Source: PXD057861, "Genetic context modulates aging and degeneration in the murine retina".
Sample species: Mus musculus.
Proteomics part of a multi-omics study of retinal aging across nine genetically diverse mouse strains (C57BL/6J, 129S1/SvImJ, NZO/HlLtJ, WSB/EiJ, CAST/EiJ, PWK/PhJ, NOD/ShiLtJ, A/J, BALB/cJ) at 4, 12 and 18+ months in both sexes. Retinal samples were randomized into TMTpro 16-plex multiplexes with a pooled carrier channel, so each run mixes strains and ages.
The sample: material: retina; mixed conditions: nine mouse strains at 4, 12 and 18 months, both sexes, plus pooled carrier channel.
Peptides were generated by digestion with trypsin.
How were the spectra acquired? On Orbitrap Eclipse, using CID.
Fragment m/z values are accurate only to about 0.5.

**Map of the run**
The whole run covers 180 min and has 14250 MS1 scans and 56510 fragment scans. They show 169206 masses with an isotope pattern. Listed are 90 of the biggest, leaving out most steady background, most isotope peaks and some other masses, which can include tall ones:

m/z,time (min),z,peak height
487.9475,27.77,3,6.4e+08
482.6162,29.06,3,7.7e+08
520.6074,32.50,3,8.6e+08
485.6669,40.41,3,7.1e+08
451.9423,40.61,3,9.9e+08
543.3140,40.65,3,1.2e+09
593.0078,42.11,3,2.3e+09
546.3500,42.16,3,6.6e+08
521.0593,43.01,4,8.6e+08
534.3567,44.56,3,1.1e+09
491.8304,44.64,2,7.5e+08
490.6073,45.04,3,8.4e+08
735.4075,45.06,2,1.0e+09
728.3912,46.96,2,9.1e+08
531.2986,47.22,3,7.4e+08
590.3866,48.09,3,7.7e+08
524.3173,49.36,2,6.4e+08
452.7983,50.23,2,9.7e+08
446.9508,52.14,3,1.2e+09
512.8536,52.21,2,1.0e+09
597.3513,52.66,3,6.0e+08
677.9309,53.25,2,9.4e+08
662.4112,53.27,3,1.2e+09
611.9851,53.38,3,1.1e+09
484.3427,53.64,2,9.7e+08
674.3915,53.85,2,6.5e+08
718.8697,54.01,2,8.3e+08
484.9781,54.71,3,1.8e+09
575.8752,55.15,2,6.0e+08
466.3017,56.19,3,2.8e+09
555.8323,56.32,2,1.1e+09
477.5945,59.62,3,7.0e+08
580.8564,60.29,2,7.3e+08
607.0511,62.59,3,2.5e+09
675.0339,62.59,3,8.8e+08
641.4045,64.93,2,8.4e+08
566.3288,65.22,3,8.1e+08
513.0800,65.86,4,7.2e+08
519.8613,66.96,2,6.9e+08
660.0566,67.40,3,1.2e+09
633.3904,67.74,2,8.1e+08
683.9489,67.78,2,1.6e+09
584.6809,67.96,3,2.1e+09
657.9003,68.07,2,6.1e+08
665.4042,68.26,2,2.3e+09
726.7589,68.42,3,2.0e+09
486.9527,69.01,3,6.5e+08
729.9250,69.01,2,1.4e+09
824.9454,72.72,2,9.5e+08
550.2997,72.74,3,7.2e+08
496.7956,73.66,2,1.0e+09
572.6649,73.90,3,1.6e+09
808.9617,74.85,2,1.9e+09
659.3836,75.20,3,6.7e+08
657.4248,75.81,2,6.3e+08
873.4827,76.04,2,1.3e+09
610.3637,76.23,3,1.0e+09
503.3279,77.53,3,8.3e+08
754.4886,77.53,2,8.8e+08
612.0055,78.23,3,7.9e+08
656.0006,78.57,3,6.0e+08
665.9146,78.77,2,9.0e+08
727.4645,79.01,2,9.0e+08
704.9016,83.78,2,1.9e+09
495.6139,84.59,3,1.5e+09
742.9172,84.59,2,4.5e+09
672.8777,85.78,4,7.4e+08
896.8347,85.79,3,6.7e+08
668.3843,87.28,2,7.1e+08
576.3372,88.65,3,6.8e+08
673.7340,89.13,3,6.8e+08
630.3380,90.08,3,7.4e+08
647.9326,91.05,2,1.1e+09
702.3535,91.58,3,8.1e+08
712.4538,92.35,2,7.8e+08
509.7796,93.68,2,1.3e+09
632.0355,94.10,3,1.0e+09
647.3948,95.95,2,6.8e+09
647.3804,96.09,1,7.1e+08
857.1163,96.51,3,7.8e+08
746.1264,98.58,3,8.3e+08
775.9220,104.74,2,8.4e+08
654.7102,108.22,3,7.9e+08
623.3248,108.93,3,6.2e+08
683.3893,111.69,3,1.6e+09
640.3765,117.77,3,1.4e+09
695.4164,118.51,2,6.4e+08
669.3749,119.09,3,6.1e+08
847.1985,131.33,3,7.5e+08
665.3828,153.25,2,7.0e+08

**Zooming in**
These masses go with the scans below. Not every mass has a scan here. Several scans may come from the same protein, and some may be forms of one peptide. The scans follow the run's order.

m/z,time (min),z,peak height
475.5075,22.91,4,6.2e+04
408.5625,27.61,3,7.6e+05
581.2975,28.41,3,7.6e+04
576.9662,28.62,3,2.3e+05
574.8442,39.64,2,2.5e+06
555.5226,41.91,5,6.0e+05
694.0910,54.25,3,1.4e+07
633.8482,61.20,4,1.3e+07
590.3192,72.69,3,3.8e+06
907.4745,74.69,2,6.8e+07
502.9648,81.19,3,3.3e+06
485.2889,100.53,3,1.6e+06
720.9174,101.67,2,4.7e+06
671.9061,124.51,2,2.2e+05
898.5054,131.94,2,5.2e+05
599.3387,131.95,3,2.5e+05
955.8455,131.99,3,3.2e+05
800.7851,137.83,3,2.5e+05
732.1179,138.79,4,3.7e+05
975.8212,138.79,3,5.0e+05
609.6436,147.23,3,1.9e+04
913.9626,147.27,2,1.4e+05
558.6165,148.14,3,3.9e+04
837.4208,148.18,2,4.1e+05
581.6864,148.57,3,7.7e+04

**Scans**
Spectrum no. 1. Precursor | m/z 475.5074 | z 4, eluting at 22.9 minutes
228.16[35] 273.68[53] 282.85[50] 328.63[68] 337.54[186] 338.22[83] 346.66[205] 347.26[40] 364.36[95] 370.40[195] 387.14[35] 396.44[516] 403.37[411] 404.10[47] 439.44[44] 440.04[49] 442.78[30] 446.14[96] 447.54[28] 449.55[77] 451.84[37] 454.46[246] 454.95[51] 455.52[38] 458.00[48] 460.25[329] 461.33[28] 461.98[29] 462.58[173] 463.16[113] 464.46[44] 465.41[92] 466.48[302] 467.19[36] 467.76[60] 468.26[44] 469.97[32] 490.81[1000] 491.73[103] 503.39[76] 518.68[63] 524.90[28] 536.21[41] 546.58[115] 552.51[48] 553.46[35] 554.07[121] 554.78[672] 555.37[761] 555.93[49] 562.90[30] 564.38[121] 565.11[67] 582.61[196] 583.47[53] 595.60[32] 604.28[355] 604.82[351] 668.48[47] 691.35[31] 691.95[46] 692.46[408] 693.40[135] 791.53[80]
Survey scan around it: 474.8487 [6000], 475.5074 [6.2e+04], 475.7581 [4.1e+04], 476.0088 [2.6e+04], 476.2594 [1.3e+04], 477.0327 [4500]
Assigned peaks: 462.58 y8++, 490.81 y9++, 554.78 y10++, 370.40 y10+++, 604.28 y11++, 403.37 y11+++, 446.14 y12+++, 463.16 b2+, 564.38 b3+, 692.46 b4+, 791.53 b5+, 396.44 b5++, 693.40 b4+ M+1
Top hit: (+304.21)-GTTQVQGGTAEHRPR (very high)
From: Protein TANC1 (Tanc1, Q0VGY8)

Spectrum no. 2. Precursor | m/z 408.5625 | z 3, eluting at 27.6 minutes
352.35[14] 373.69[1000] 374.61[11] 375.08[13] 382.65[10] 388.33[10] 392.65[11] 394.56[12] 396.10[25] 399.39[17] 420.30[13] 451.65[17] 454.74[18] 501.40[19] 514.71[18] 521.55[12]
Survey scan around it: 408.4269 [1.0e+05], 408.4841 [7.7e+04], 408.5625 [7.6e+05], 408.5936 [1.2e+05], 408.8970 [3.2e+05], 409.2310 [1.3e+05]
Assigned peaks: no assignments
Top hit: not identified

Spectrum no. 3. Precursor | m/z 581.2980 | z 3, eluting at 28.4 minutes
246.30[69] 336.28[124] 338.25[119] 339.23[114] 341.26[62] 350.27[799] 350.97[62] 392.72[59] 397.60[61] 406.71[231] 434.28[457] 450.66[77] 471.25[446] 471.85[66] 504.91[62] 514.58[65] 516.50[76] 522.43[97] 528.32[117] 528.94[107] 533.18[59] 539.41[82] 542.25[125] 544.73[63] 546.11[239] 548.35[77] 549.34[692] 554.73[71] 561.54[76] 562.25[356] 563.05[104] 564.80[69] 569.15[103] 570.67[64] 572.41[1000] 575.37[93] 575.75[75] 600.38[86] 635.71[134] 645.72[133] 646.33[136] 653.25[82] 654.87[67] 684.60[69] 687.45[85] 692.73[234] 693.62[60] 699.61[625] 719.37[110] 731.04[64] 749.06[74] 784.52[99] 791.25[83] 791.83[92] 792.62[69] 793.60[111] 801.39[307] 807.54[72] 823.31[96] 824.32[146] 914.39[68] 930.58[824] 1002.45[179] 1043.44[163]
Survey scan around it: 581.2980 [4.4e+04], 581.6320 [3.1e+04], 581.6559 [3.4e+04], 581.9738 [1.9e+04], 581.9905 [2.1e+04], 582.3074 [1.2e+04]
Assigned peaks: 246.30 y2+, 572.41 y5+, 687.45 y6+, 801.39 y7+, 930.58 y8+, 1043.44 y9+, 522.43 y9++, 654.87 y11++, 434.28 b1+, 562.25 b2+, 699.61 b3+, 350.27 b3++, 406.71 b4++, 471.25 b5++, 528.32 b6++, 749.06 b10++, 784.52 b11++ or a4+, 575.37 prec-H2O+++
Top hit: (+304.21)-EQHIENDPTQAR (very high)
From: Cilia- and flagella-associated protein 97 (Cfap97, Q6ZPR1)

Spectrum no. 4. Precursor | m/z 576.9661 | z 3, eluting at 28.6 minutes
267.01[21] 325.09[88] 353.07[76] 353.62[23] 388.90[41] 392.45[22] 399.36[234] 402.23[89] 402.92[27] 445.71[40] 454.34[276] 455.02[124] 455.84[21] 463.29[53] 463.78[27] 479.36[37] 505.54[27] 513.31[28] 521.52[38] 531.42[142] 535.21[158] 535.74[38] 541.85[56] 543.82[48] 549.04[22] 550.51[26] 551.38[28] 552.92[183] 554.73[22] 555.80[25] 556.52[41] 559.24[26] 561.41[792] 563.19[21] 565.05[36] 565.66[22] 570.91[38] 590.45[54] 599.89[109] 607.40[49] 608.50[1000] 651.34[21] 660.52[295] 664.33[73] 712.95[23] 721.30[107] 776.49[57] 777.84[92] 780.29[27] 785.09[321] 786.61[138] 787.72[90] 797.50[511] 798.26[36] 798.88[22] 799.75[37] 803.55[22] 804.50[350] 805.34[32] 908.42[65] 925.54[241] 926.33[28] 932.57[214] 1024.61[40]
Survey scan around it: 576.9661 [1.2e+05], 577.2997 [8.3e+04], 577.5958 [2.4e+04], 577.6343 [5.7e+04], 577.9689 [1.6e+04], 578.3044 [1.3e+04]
Assigned peaks: 402.23 y3+, 531.42 y4+, 660.52 y5+, 797.50 y6+, 399.36 y6++, 925.54 y7+, 463.29 y7++, 1024.61 y8+, 561.41 y9++, 392.45 b1+, 479.36 b2+, 608.50 b3+, 804.50 b5+, 932.57 b6+, 535.21 b7++, 599.89 b8++, 721.30 b10++, 777.84 b11++, 454.34 y7-H2O++, 786.61 b5-H2O+, 787.72 b5-H2O+ M+1, 805.34 b5+ M+1
Top hit: (+304.21)-SSEPVQHEENIR (very high)
From: Tight junction protein 2 (Tjp2, Q9Z0U1)

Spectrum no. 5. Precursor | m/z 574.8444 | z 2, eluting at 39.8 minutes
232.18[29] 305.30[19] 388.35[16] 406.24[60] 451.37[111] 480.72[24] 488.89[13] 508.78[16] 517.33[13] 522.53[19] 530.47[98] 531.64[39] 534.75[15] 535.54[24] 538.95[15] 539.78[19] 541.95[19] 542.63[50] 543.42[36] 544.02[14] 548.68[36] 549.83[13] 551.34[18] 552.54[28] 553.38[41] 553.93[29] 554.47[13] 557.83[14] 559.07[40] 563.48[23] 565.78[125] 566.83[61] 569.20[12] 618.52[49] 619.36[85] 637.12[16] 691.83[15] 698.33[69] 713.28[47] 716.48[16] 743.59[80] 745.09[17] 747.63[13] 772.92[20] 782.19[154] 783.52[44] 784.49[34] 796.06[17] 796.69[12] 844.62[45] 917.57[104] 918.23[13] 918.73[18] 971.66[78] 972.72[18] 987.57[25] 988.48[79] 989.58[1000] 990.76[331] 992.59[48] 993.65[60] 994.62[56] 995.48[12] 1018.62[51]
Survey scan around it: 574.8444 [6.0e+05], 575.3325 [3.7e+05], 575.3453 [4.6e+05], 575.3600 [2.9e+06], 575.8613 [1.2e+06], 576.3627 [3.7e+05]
Assigned peaks: no assignments
Top hit: unassigned

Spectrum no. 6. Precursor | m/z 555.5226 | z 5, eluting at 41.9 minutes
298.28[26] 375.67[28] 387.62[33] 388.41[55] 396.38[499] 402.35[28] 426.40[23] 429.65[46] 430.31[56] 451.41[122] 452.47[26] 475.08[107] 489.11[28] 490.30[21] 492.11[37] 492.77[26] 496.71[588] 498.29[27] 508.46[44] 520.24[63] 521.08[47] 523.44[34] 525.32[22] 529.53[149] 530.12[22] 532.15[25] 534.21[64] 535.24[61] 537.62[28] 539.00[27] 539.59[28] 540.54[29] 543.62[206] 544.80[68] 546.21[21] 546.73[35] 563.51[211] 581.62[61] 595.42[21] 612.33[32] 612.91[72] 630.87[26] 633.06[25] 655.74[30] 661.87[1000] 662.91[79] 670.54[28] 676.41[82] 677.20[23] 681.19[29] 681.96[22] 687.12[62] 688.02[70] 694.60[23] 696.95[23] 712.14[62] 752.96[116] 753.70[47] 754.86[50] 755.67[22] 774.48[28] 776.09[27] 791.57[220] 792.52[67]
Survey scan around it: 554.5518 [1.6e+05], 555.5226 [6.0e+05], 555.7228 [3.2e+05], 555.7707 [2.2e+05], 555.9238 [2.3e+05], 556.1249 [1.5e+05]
Assigned peaks: 451.41 y1+, 791.57 y4+, 396.38 y4++, 475.08 y7+++, 563.51 b5++, 661.87 b10+++, 452.47 y1+ M+1, 792.52 y4+ M+1
Top hit: (+304.21)-ESGDK(+304.21)PEAQK(+304.21)PNEK(+304.21) (very high)
From: Hypoxia up-regulated protein 1 (Hyou1, Q9JKR6)

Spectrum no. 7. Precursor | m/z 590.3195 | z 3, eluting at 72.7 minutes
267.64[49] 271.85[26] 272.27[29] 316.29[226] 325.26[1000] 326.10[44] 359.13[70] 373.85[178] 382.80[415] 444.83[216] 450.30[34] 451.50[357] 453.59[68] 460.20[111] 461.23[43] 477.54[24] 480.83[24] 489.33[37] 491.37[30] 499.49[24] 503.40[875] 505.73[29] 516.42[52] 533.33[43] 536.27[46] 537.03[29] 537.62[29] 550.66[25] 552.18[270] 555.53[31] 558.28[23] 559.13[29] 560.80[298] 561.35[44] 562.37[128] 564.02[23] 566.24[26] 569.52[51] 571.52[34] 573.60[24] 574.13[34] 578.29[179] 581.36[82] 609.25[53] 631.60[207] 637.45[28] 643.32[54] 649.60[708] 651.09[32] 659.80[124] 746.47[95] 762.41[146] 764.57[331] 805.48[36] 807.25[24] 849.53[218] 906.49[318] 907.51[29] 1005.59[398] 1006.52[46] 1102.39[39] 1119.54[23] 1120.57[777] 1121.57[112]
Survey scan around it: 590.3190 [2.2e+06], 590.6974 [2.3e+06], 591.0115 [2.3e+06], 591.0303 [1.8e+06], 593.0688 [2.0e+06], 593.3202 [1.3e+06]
Assigned peaks: 451.50 y1+, 649.60 y3+, 325.26 y3++, 764.57 y4+, 382.80 y4++, 762.41 b3+, 849.53 b4+, 906.49 b5+, 1005.59 b6+, 503.40 b6++, 1120.57 b7+, 560.80 b7++, 659.80 b9++, 631.60 y3-H2O+, 746.47 y4-H2O+, 581.36 b2-H2O+, 444.83 b5-H2O++, 552.18 b7-H2O++ or y2+, 907.51 b5+ M+1, 1006.52 b6+ M+1, 1121.57 b7+ M+1
Top hit: (+304.21)-MYYSGVDPTK(+304.21) (very high)
From: Ceruloplasmin (Cp, Q61147)

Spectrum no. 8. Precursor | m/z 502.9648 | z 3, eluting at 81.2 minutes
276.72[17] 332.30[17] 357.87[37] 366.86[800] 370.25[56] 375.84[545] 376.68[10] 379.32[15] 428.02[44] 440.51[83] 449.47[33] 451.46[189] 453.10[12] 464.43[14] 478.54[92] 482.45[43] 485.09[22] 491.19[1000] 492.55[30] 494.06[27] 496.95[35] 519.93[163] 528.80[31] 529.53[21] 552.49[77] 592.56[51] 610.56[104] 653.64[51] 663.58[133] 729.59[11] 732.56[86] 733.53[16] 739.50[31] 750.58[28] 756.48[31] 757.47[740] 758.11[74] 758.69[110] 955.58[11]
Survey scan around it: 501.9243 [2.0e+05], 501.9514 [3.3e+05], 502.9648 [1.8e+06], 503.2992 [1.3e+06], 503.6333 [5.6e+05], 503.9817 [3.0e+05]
Assigned peaks: 451.46 y1+, 552.49 y2+, 653.64 y3+, 750.58 y4+, 375.84 y4++, 449.47 y5++, 610.56 b3+, 757.47 b4+, 428.02 b5++, 955.58 b6+, 478.54 b6++, 732.56 y4-H2O+, 366.86 y4-H2O++, 440.51 y5-H2O++, 592.56 b3-H2O+, 739.50 b4-H2O+, 733.53 y4-H2O+ M+1
Top hit: (+304.21)-FASFPTTK(+304.21) (very high)
From: Hemoglobin subunit alpha (Hba, P01942) (or a close relative)

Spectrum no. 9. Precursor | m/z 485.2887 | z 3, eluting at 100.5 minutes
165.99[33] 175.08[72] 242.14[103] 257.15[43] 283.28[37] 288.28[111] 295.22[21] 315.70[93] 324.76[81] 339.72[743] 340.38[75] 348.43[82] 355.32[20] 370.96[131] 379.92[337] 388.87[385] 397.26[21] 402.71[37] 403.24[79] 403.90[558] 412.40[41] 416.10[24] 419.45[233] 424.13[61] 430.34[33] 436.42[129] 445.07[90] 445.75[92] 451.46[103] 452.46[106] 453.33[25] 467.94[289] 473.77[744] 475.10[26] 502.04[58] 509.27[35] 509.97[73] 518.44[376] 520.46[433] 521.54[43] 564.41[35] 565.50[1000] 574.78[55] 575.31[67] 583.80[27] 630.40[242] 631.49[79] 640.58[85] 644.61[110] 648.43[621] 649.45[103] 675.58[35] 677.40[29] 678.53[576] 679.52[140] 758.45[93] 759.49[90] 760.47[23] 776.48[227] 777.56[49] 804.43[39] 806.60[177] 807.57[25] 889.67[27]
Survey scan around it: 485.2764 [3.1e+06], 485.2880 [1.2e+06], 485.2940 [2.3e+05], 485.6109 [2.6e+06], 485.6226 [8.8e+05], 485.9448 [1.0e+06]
Assigned peaks: 451.46 y1+, 564.41 y2+, 339.72 y3++, 806.60 y4+, 403.90 y4++, 518.44 y6++, 419.45 b1+, 648.43 b3+, 445.75 b5++, 630.40 b3-H2O+, 649.45 b3+ M+1, 807.57 y4+ M+1
Top hit: (+304.21)-NDNELLK(+304.21) (high)
From: CTD small phosphatase-like protein 2 (Ctdspl2, Q8BG15)

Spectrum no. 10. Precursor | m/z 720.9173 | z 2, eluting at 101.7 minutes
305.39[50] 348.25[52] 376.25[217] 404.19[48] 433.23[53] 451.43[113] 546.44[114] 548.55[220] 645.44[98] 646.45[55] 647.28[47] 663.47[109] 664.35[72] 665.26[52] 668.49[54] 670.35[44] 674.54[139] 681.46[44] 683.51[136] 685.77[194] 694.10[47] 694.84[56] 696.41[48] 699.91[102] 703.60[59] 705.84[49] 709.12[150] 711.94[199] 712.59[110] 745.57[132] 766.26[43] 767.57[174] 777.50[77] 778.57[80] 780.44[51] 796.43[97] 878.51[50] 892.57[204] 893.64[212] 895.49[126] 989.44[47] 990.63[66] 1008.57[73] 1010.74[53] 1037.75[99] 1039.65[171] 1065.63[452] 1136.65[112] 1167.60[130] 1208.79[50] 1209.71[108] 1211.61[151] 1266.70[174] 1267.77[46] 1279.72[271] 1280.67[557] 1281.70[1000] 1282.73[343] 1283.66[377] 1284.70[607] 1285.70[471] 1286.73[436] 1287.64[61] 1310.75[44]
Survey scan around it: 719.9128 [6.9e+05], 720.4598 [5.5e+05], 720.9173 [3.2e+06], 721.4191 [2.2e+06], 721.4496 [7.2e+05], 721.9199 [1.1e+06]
Assigned peaks: 696.41 y5+, 767.57 y6+, 895.49 y7+, 1008.57 y8+, 1065.63 y9+, 376.25 b1+, 433.23 b2+, 546.44 b3+, 674.54 b4+, 745.57 b5+, 892.57 b6+, 1039.65 b7+, 1167.60 b8+, 1266.70 b9+, 878.51 y7-NH3+, 990.63 y8-H2O+, 348.25 a1+, 711.94 prec-H2O++, 1267.77 b9+ M+1
Top hit: (+304.21)-AGLQAFFQVR (very high)
From: Ceruloplasmin (Cp, Q61147)

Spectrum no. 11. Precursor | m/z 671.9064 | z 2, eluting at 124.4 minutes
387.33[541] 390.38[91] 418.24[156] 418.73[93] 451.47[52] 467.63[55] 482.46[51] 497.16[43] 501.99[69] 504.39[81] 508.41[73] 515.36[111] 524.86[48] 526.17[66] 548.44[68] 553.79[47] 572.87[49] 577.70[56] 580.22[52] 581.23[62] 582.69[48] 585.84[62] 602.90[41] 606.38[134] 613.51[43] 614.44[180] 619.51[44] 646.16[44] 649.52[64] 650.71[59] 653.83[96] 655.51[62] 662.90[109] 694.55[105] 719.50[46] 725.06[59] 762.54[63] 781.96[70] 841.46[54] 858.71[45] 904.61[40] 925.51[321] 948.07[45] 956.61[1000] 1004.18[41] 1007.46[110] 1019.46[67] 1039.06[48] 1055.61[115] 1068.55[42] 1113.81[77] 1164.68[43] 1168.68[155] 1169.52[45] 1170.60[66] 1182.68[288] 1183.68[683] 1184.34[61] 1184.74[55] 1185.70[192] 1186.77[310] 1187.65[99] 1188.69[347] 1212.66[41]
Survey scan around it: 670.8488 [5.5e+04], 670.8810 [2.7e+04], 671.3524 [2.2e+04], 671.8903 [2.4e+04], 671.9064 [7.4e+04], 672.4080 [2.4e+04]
Assigned peaks: 387.33 y3+, 649.52 y5+, 762.54 y6+, 925.51 y7+, 418.24 b1+, 694.55 b3+, 841.46 b4+, 956.61 b5+, 1055.61 b6+, 1168.68 b7+, 390.38 a1+, 662.90 prec-H2O++, 1169.52 b7+ M+1
Top hit: (+304.21)-LYLFDVLR (very high)
From: Asparagine synthetase [glutamine-hydrolyzing] (Asns, Q61024)

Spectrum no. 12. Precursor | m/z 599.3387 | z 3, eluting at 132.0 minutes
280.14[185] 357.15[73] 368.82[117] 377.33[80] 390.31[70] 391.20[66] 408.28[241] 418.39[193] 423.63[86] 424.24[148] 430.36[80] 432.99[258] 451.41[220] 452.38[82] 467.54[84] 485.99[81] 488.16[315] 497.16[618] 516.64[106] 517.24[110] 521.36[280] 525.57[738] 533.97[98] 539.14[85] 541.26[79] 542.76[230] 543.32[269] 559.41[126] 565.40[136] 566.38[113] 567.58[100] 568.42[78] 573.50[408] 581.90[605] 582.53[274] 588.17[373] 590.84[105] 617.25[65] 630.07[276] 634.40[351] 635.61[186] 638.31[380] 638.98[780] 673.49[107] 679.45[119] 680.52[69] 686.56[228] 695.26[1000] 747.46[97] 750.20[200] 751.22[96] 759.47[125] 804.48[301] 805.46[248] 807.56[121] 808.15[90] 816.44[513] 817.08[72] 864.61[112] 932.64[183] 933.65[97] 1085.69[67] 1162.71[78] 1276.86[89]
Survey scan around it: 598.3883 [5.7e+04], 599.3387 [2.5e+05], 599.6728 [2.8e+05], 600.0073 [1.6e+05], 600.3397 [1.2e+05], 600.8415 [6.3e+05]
Assigned peaks: 280.14 y2+, 408.28 y3+, 521.36 y4+, 634.40 y5+, 747.46 y6+, 804.48 y7+, 932.64 y8+, 418.39 b1+, 565.40 b2+, 679.45 b3+, 864.61 b5+, 432.99 b5++, 497.16 b6++, 525.57 b7++, 1162.71 b8+, 581.90 b8++, 638.31 b9++, 695.26 b10++, 816.44 b12++, 488.16 b6-H2O++, 750.20 b11-H2O++, 680.52 b3+ M+1, 933.65 y8+ M+1
Top hit: (+304.21)-LFNGQQGIIIQNF (high)
From: Neuronal growth regulator 1 (Negr1, Q80Z24)

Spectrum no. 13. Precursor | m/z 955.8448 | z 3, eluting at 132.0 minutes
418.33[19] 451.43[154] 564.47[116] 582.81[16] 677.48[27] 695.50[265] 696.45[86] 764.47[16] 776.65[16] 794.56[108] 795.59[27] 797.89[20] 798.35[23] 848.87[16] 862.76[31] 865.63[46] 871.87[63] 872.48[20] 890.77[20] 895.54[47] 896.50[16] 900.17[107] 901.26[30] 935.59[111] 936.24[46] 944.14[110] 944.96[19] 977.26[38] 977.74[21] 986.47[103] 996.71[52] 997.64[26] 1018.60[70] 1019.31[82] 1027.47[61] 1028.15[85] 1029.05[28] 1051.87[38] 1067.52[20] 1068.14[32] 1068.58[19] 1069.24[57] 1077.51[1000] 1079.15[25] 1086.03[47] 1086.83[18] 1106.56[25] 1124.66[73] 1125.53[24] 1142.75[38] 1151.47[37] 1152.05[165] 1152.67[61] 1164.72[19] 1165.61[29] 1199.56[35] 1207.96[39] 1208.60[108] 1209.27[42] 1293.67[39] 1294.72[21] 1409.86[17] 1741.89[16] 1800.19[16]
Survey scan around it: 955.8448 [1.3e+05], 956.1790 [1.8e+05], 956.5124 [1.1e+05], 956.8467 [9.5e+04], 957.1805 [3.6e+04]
Assigned peaks: 451.43 y1+, 564.47 y2+, 695.50 y3+, 794.56 y4+, 895.54 y5+, 996.71 y6+, 1067.52 y7+, 1124.66 y8+, 418.33 b1+, 764.47 b5+, 865.63 b6+, 1164.72 b8+, 1293.67 b9+, 1741.89 b13+, 900.17 b14++, 935.59 b15++, 986.47 b16++, 1152.05 b19++, 1208.60 b20++, 977.26 b16-H2O++, 1027.47 b17-H2O++, 1077.51 b18-H2O++, 1142.75 b19-H2O++, 696.45 y3+ M+1, 795.59 y4+ M+1, 896.50 y5+ M+1, 997.64 y6+ M+1, 1125.53 y8+ M+1, 1294.72 b9+ M+1
Top hit: (+304.21)-LSATSTWLEDEGFGATTVMLK(+304.21) (very high)
From: Hypoxia up-regulated protein 1 (Hyou1, Q9JKR6)

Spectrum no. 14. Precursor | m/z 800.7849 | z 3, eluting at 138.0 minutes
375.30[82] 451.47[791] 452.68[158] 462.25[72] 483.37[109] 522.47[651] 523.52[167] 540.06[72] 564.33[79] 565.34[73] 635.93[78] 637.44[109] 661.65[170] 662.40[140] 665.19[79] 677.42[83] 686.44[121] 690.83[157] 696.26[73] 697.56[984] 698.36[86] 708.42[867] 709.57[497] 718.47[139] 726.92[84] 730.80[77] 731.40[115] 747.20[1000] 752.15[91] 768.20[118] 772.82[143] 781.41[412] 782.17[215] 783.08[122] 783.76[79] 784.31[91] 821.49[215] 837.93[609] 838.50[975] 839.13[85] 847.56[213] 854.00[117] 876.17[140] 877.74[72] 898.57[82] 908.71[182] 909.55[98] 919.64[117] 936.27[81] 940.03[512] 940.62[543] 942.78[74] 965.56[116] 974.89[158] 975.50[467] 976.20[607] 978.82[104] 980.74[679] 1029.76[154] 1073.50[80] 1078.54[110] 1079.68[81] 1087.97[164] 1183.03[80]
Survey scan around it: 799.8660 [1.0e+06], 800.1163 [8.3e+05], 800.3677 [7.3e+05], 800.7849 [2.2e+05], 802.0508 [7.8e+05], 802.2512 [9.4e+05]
Assigned peaks: 451.47 y1+, 522.47 y2+, 708.42 y3+, 821.49 y4+, 908.71 y5+, 637.44 b3+, 965.56 b6+, 697.56 b10++, 747.20 b11++, 718.47 y10++ or b4-H2O+, 975.50 y15++ or b15++, 709.57 y3+ M+1, 909.55 y5+ M+1
Top hit: (+304.21)-FANVTQIEDAVSLWAK(+304.21) (very high)
From: Splicing factor 3A subunit 3 (Sf3a3, Q9D554)

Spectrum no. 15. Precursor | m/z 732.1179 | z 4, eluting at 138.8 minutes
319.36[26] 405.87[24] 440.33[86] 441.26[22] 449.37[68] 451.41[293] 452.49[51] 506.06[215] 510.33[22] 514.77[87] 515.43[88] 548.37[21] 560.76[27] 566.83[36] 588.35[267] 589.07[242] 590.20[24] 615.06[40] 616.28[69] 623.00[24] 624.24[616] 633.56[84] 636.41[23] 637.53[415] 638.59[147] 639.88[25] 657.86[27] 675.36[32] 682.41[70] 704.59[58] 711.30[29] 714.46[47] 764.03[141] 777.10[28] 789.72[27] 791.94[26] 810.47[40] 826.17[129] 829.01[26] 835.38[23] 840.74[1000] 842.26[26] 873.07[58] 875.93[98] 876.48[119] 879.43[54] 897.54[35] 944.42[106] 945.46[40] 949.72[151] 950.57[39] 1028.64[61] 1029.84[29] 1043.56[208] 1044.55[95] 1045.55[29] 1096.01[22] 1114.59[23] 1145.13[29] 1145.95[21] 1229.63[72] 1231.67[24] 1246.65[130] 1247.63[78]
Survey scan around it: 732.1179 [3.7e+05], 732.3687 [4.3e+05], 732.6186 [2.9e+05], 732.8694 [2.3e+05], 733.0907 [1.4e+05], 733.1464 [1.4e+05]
Assigned peaks: 451.41 y1+, 637.53 y2+, 791.94 y11++, 840.74 y12++, 875.93 y13++, 949.72 y14++, 682.41 b3+, 810.47 b4+, 897.54 b5+, 1028.64 b6+, 514.77 b6++, 588.35 b7++, 1246.65 b8+, 624.24 b8++, 829.01 b12++, 1145.13 b18++, 879.43 b5-H2O+, 638.59 y2+ M+1, 1247.63 b8+ M+1
Top hit: (+304.21)-FMVQSMFAPPDTSDMEAVWK(+304.21) (very high)
From: Vesicle-associated membrane protein-associated protein B (Vapb, Q9QY76)

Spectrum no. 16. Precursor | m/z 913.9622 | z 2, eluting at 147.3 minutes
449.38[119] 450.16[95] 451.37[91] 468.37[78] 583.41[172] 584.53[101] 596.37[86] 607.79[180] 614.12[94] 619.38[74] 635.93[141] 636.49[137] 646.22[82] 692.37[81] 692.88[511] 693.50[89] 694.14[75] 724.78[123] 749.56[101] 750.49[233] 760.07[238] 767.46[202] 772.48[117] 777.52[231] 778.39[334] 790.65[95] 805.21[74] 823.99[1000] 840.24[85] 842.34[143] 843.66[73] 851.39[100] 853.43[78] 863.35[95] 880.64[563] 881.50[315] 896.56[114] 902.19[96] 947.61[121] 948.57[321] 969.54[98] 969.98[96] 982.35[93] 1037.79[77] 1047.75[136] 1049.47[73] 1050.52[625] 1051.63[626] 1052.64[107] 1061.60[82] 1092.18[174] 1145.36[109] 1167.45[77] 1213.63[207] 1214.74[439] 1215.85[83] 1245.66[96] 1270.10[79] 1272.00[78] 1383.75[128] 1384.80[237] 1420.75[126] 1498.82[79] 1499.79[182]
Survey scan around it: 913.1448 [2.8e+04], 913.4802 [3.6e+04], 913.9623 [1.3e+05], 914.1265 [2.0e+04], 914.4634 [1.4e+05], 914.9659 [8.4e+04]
Assigned peaks: 777.52 y6+, 947.61 y8+, 468.37 b1+, 583.41 b2+, 767.46 b4+, 880.64 b5+, 1050.52 b7+, 1213.63 b8+, 1383.75 b10+, 1498.82 b11+, 596.37 y5-H2O+, 749.56 b4-H2O+, 881.50 b5+ M+1
Top hit: (+304.21)-YDPSIGIYGLDFY (very high)
From: Large ribosomal subunit protein uL5 (Rpl11, Q9CXW4)

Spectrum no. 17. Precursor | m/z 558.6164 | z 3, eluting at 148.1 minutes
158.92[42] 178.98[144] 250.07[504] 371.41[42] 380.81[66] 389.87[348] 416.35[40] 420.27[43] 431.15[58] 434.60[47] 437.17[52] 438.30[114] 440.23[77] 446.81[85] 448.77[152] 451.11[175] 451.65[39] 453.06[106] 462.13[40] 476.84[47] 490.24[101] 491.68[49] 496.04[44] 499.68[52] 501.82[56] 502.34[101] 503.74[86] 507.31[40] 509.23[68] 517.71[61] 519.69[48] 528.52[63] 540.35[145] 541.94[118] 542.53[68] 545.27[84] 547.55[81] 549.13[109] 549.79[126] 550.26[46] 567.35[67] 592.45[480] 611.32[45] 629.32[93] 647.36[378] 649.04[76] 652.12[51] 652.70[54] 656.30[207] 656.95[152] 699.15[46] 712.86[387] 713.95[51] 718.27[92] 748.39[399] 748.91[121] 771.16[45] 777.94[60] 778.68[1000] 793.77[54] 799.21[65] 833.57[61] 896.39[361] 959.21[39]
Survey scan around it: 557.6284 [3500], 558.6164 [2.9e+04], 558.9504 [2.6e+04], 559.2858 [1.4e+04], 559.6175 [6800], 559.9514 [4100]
Assigned peaks: 178.98 y1+, 250.07 y2+, 420.27 y4+, 567.35 y5+, 799.21 y7+, 896.39 y8+, 592.45 b3+, 778.68 b4+, 389.87 b4++, 438.30 b5++, 503.74 b6++, 656.30 b9++, 712.86 b10++, 748.39 b11++, 549.13 y5-H2O+, 545.27 b7-H2O++, 647.36 b9-H2O++
Top hit: (+304.21)-SSLWPMTFGLAC(+57.02) (very high)
From: NADH dehydrogenase [ubiquinone] iron-sulfur protein 7, mitochondrial (Ndufs7, Q9DC70)

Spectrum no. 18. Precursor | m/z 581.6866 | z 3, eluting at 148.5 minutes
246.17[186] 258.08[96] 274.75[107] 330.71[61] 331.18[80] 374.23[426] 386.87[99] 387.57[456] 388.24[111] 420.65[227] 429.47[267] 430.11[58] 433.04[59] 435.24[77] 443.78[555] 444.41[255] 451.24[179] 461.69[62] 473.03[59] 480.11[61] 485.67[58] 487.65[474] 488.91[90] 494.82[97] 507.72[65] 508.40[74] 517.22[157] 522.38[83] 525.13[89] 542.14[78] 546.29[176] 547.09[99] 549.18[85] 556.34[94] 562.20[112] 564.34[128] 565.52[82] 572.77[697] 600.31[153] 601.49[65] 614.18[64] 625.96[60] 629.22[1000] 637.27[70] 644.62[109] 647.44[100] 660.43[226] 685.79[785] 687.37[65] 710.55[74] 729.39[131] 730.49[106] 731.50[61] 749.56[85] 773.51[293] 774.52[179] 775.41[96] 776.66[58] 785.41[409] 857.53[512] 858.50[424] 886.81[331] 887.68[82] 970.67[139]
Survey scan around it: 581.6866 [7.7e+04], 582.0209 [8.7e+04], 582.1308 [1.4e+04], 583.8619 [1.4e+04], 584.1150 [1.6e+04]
Assigned peaks: 246.17 y2+, 374.23 y3+, 600.31 y5+, 729.39 y6+, 857.53 y7+, 429.47 y7++, 970.67 y8+, 485.67 y8++, 546.29 b2+, 660.43 b3+, 773.51 b4+, 886.81 b5+, 572.77 b7++, 629.22 b8++, 685.79 b9++, 749.56 b10++, 785.41 b11++, 601.49 y5+ M+1, 774.52 b4+ M+1, 887.68 b5+ M+1
Top hit: (+304.21)-LQNLIQELLQAR (very high)
From: Calbindin (Calb1, P12658)

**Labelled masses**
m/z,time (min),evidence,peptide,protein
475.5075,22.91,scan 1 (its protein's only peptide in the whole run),(+304.21)-GTTQVQGGTAEHRPR,Tanc1 (rests on one peptide)
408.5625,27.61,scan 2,unlabelled,-
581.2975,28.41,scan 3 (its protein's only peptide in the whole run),(+304.21)-EQHIENDPTQAR,Cfap97 (rests on one peptide)
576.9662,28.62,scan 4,(+304.21)-SSEPVQHEENIR,Tjp2
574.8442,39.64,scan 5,unlabelled,-
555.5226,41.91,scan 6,(+304.21)-ESGDK(+304.21)PEAQK(+304.21)PNEK(+304.21),Hyou1
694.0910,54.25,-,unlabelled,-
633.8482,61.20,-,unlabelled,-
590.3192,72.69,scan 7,(+304.21)-MYYSGVDPTK(+304.21),Cp
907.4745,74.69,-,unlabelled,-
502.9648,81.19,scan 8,(+304.21)-FASFPTTK(+304.21),Hba (or a close relative)
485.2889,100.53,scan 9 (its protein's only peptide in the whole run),(+304.21)-NDNELLK(+304.21),Ctdspl2 (rests on one peptide)
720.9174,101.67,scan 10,(+304.21)-AGLQAFFQVR,Cp
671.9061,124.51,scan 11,(+304.21)-LYLFDVLR,Asns
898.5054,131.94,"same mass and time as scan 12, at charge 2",(+304.21)-LFNGQQGIIIQNF,Negr1
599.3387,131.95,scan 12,(+304.21)-LFNGQQGIIIQNF,Negr1
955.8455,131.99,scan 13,(+304.21)-LSATSTWLEDEGFGATTVMLK(+304.21),Hyou1
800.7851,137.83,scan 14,(+304.21)-FANVTQIEDAVSLWAK(+304.21),Sf3a3
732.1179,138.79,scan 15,(+304.21)-FMVQSMFAPPDTSDMEAVWK(+304.21),Vapb
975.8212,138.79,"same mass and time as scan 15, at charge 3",(+304.21)-FMVQSMFAPPDTSDMEAVWK(+304.21),Vapb
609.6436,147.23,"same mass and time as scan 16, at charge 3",(+304.21)-YDPSIGIYGLDFY,Rpl11
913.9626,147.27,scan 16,(+304.21)-YDPSIGIYGLDFY,Rpl11
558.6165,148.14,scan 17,(+304.21)-SSLWPMTFGLAC(+57.02),Ndufs7
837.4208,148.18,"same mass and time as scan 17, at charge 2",(+304.21)-SSLWPMTFGLAC(+57.02),Ndufs7
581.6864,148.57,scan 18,(+304.21)-LQNLIQELLQAR,Calb1

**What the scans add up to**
- Scans 6 and 13: 2 peptides of Hypoxia up-regulated protein 1 (Hyou1, Q9JKR6). These scans cover residues 656-669 and 775-795 of its 999 residues.
- Scans 7 and 10: 2 peptides of Ceruloplasmin (Cp, Q61147). These scans cover residues 345-354 and 533-542 of its 1061 residues.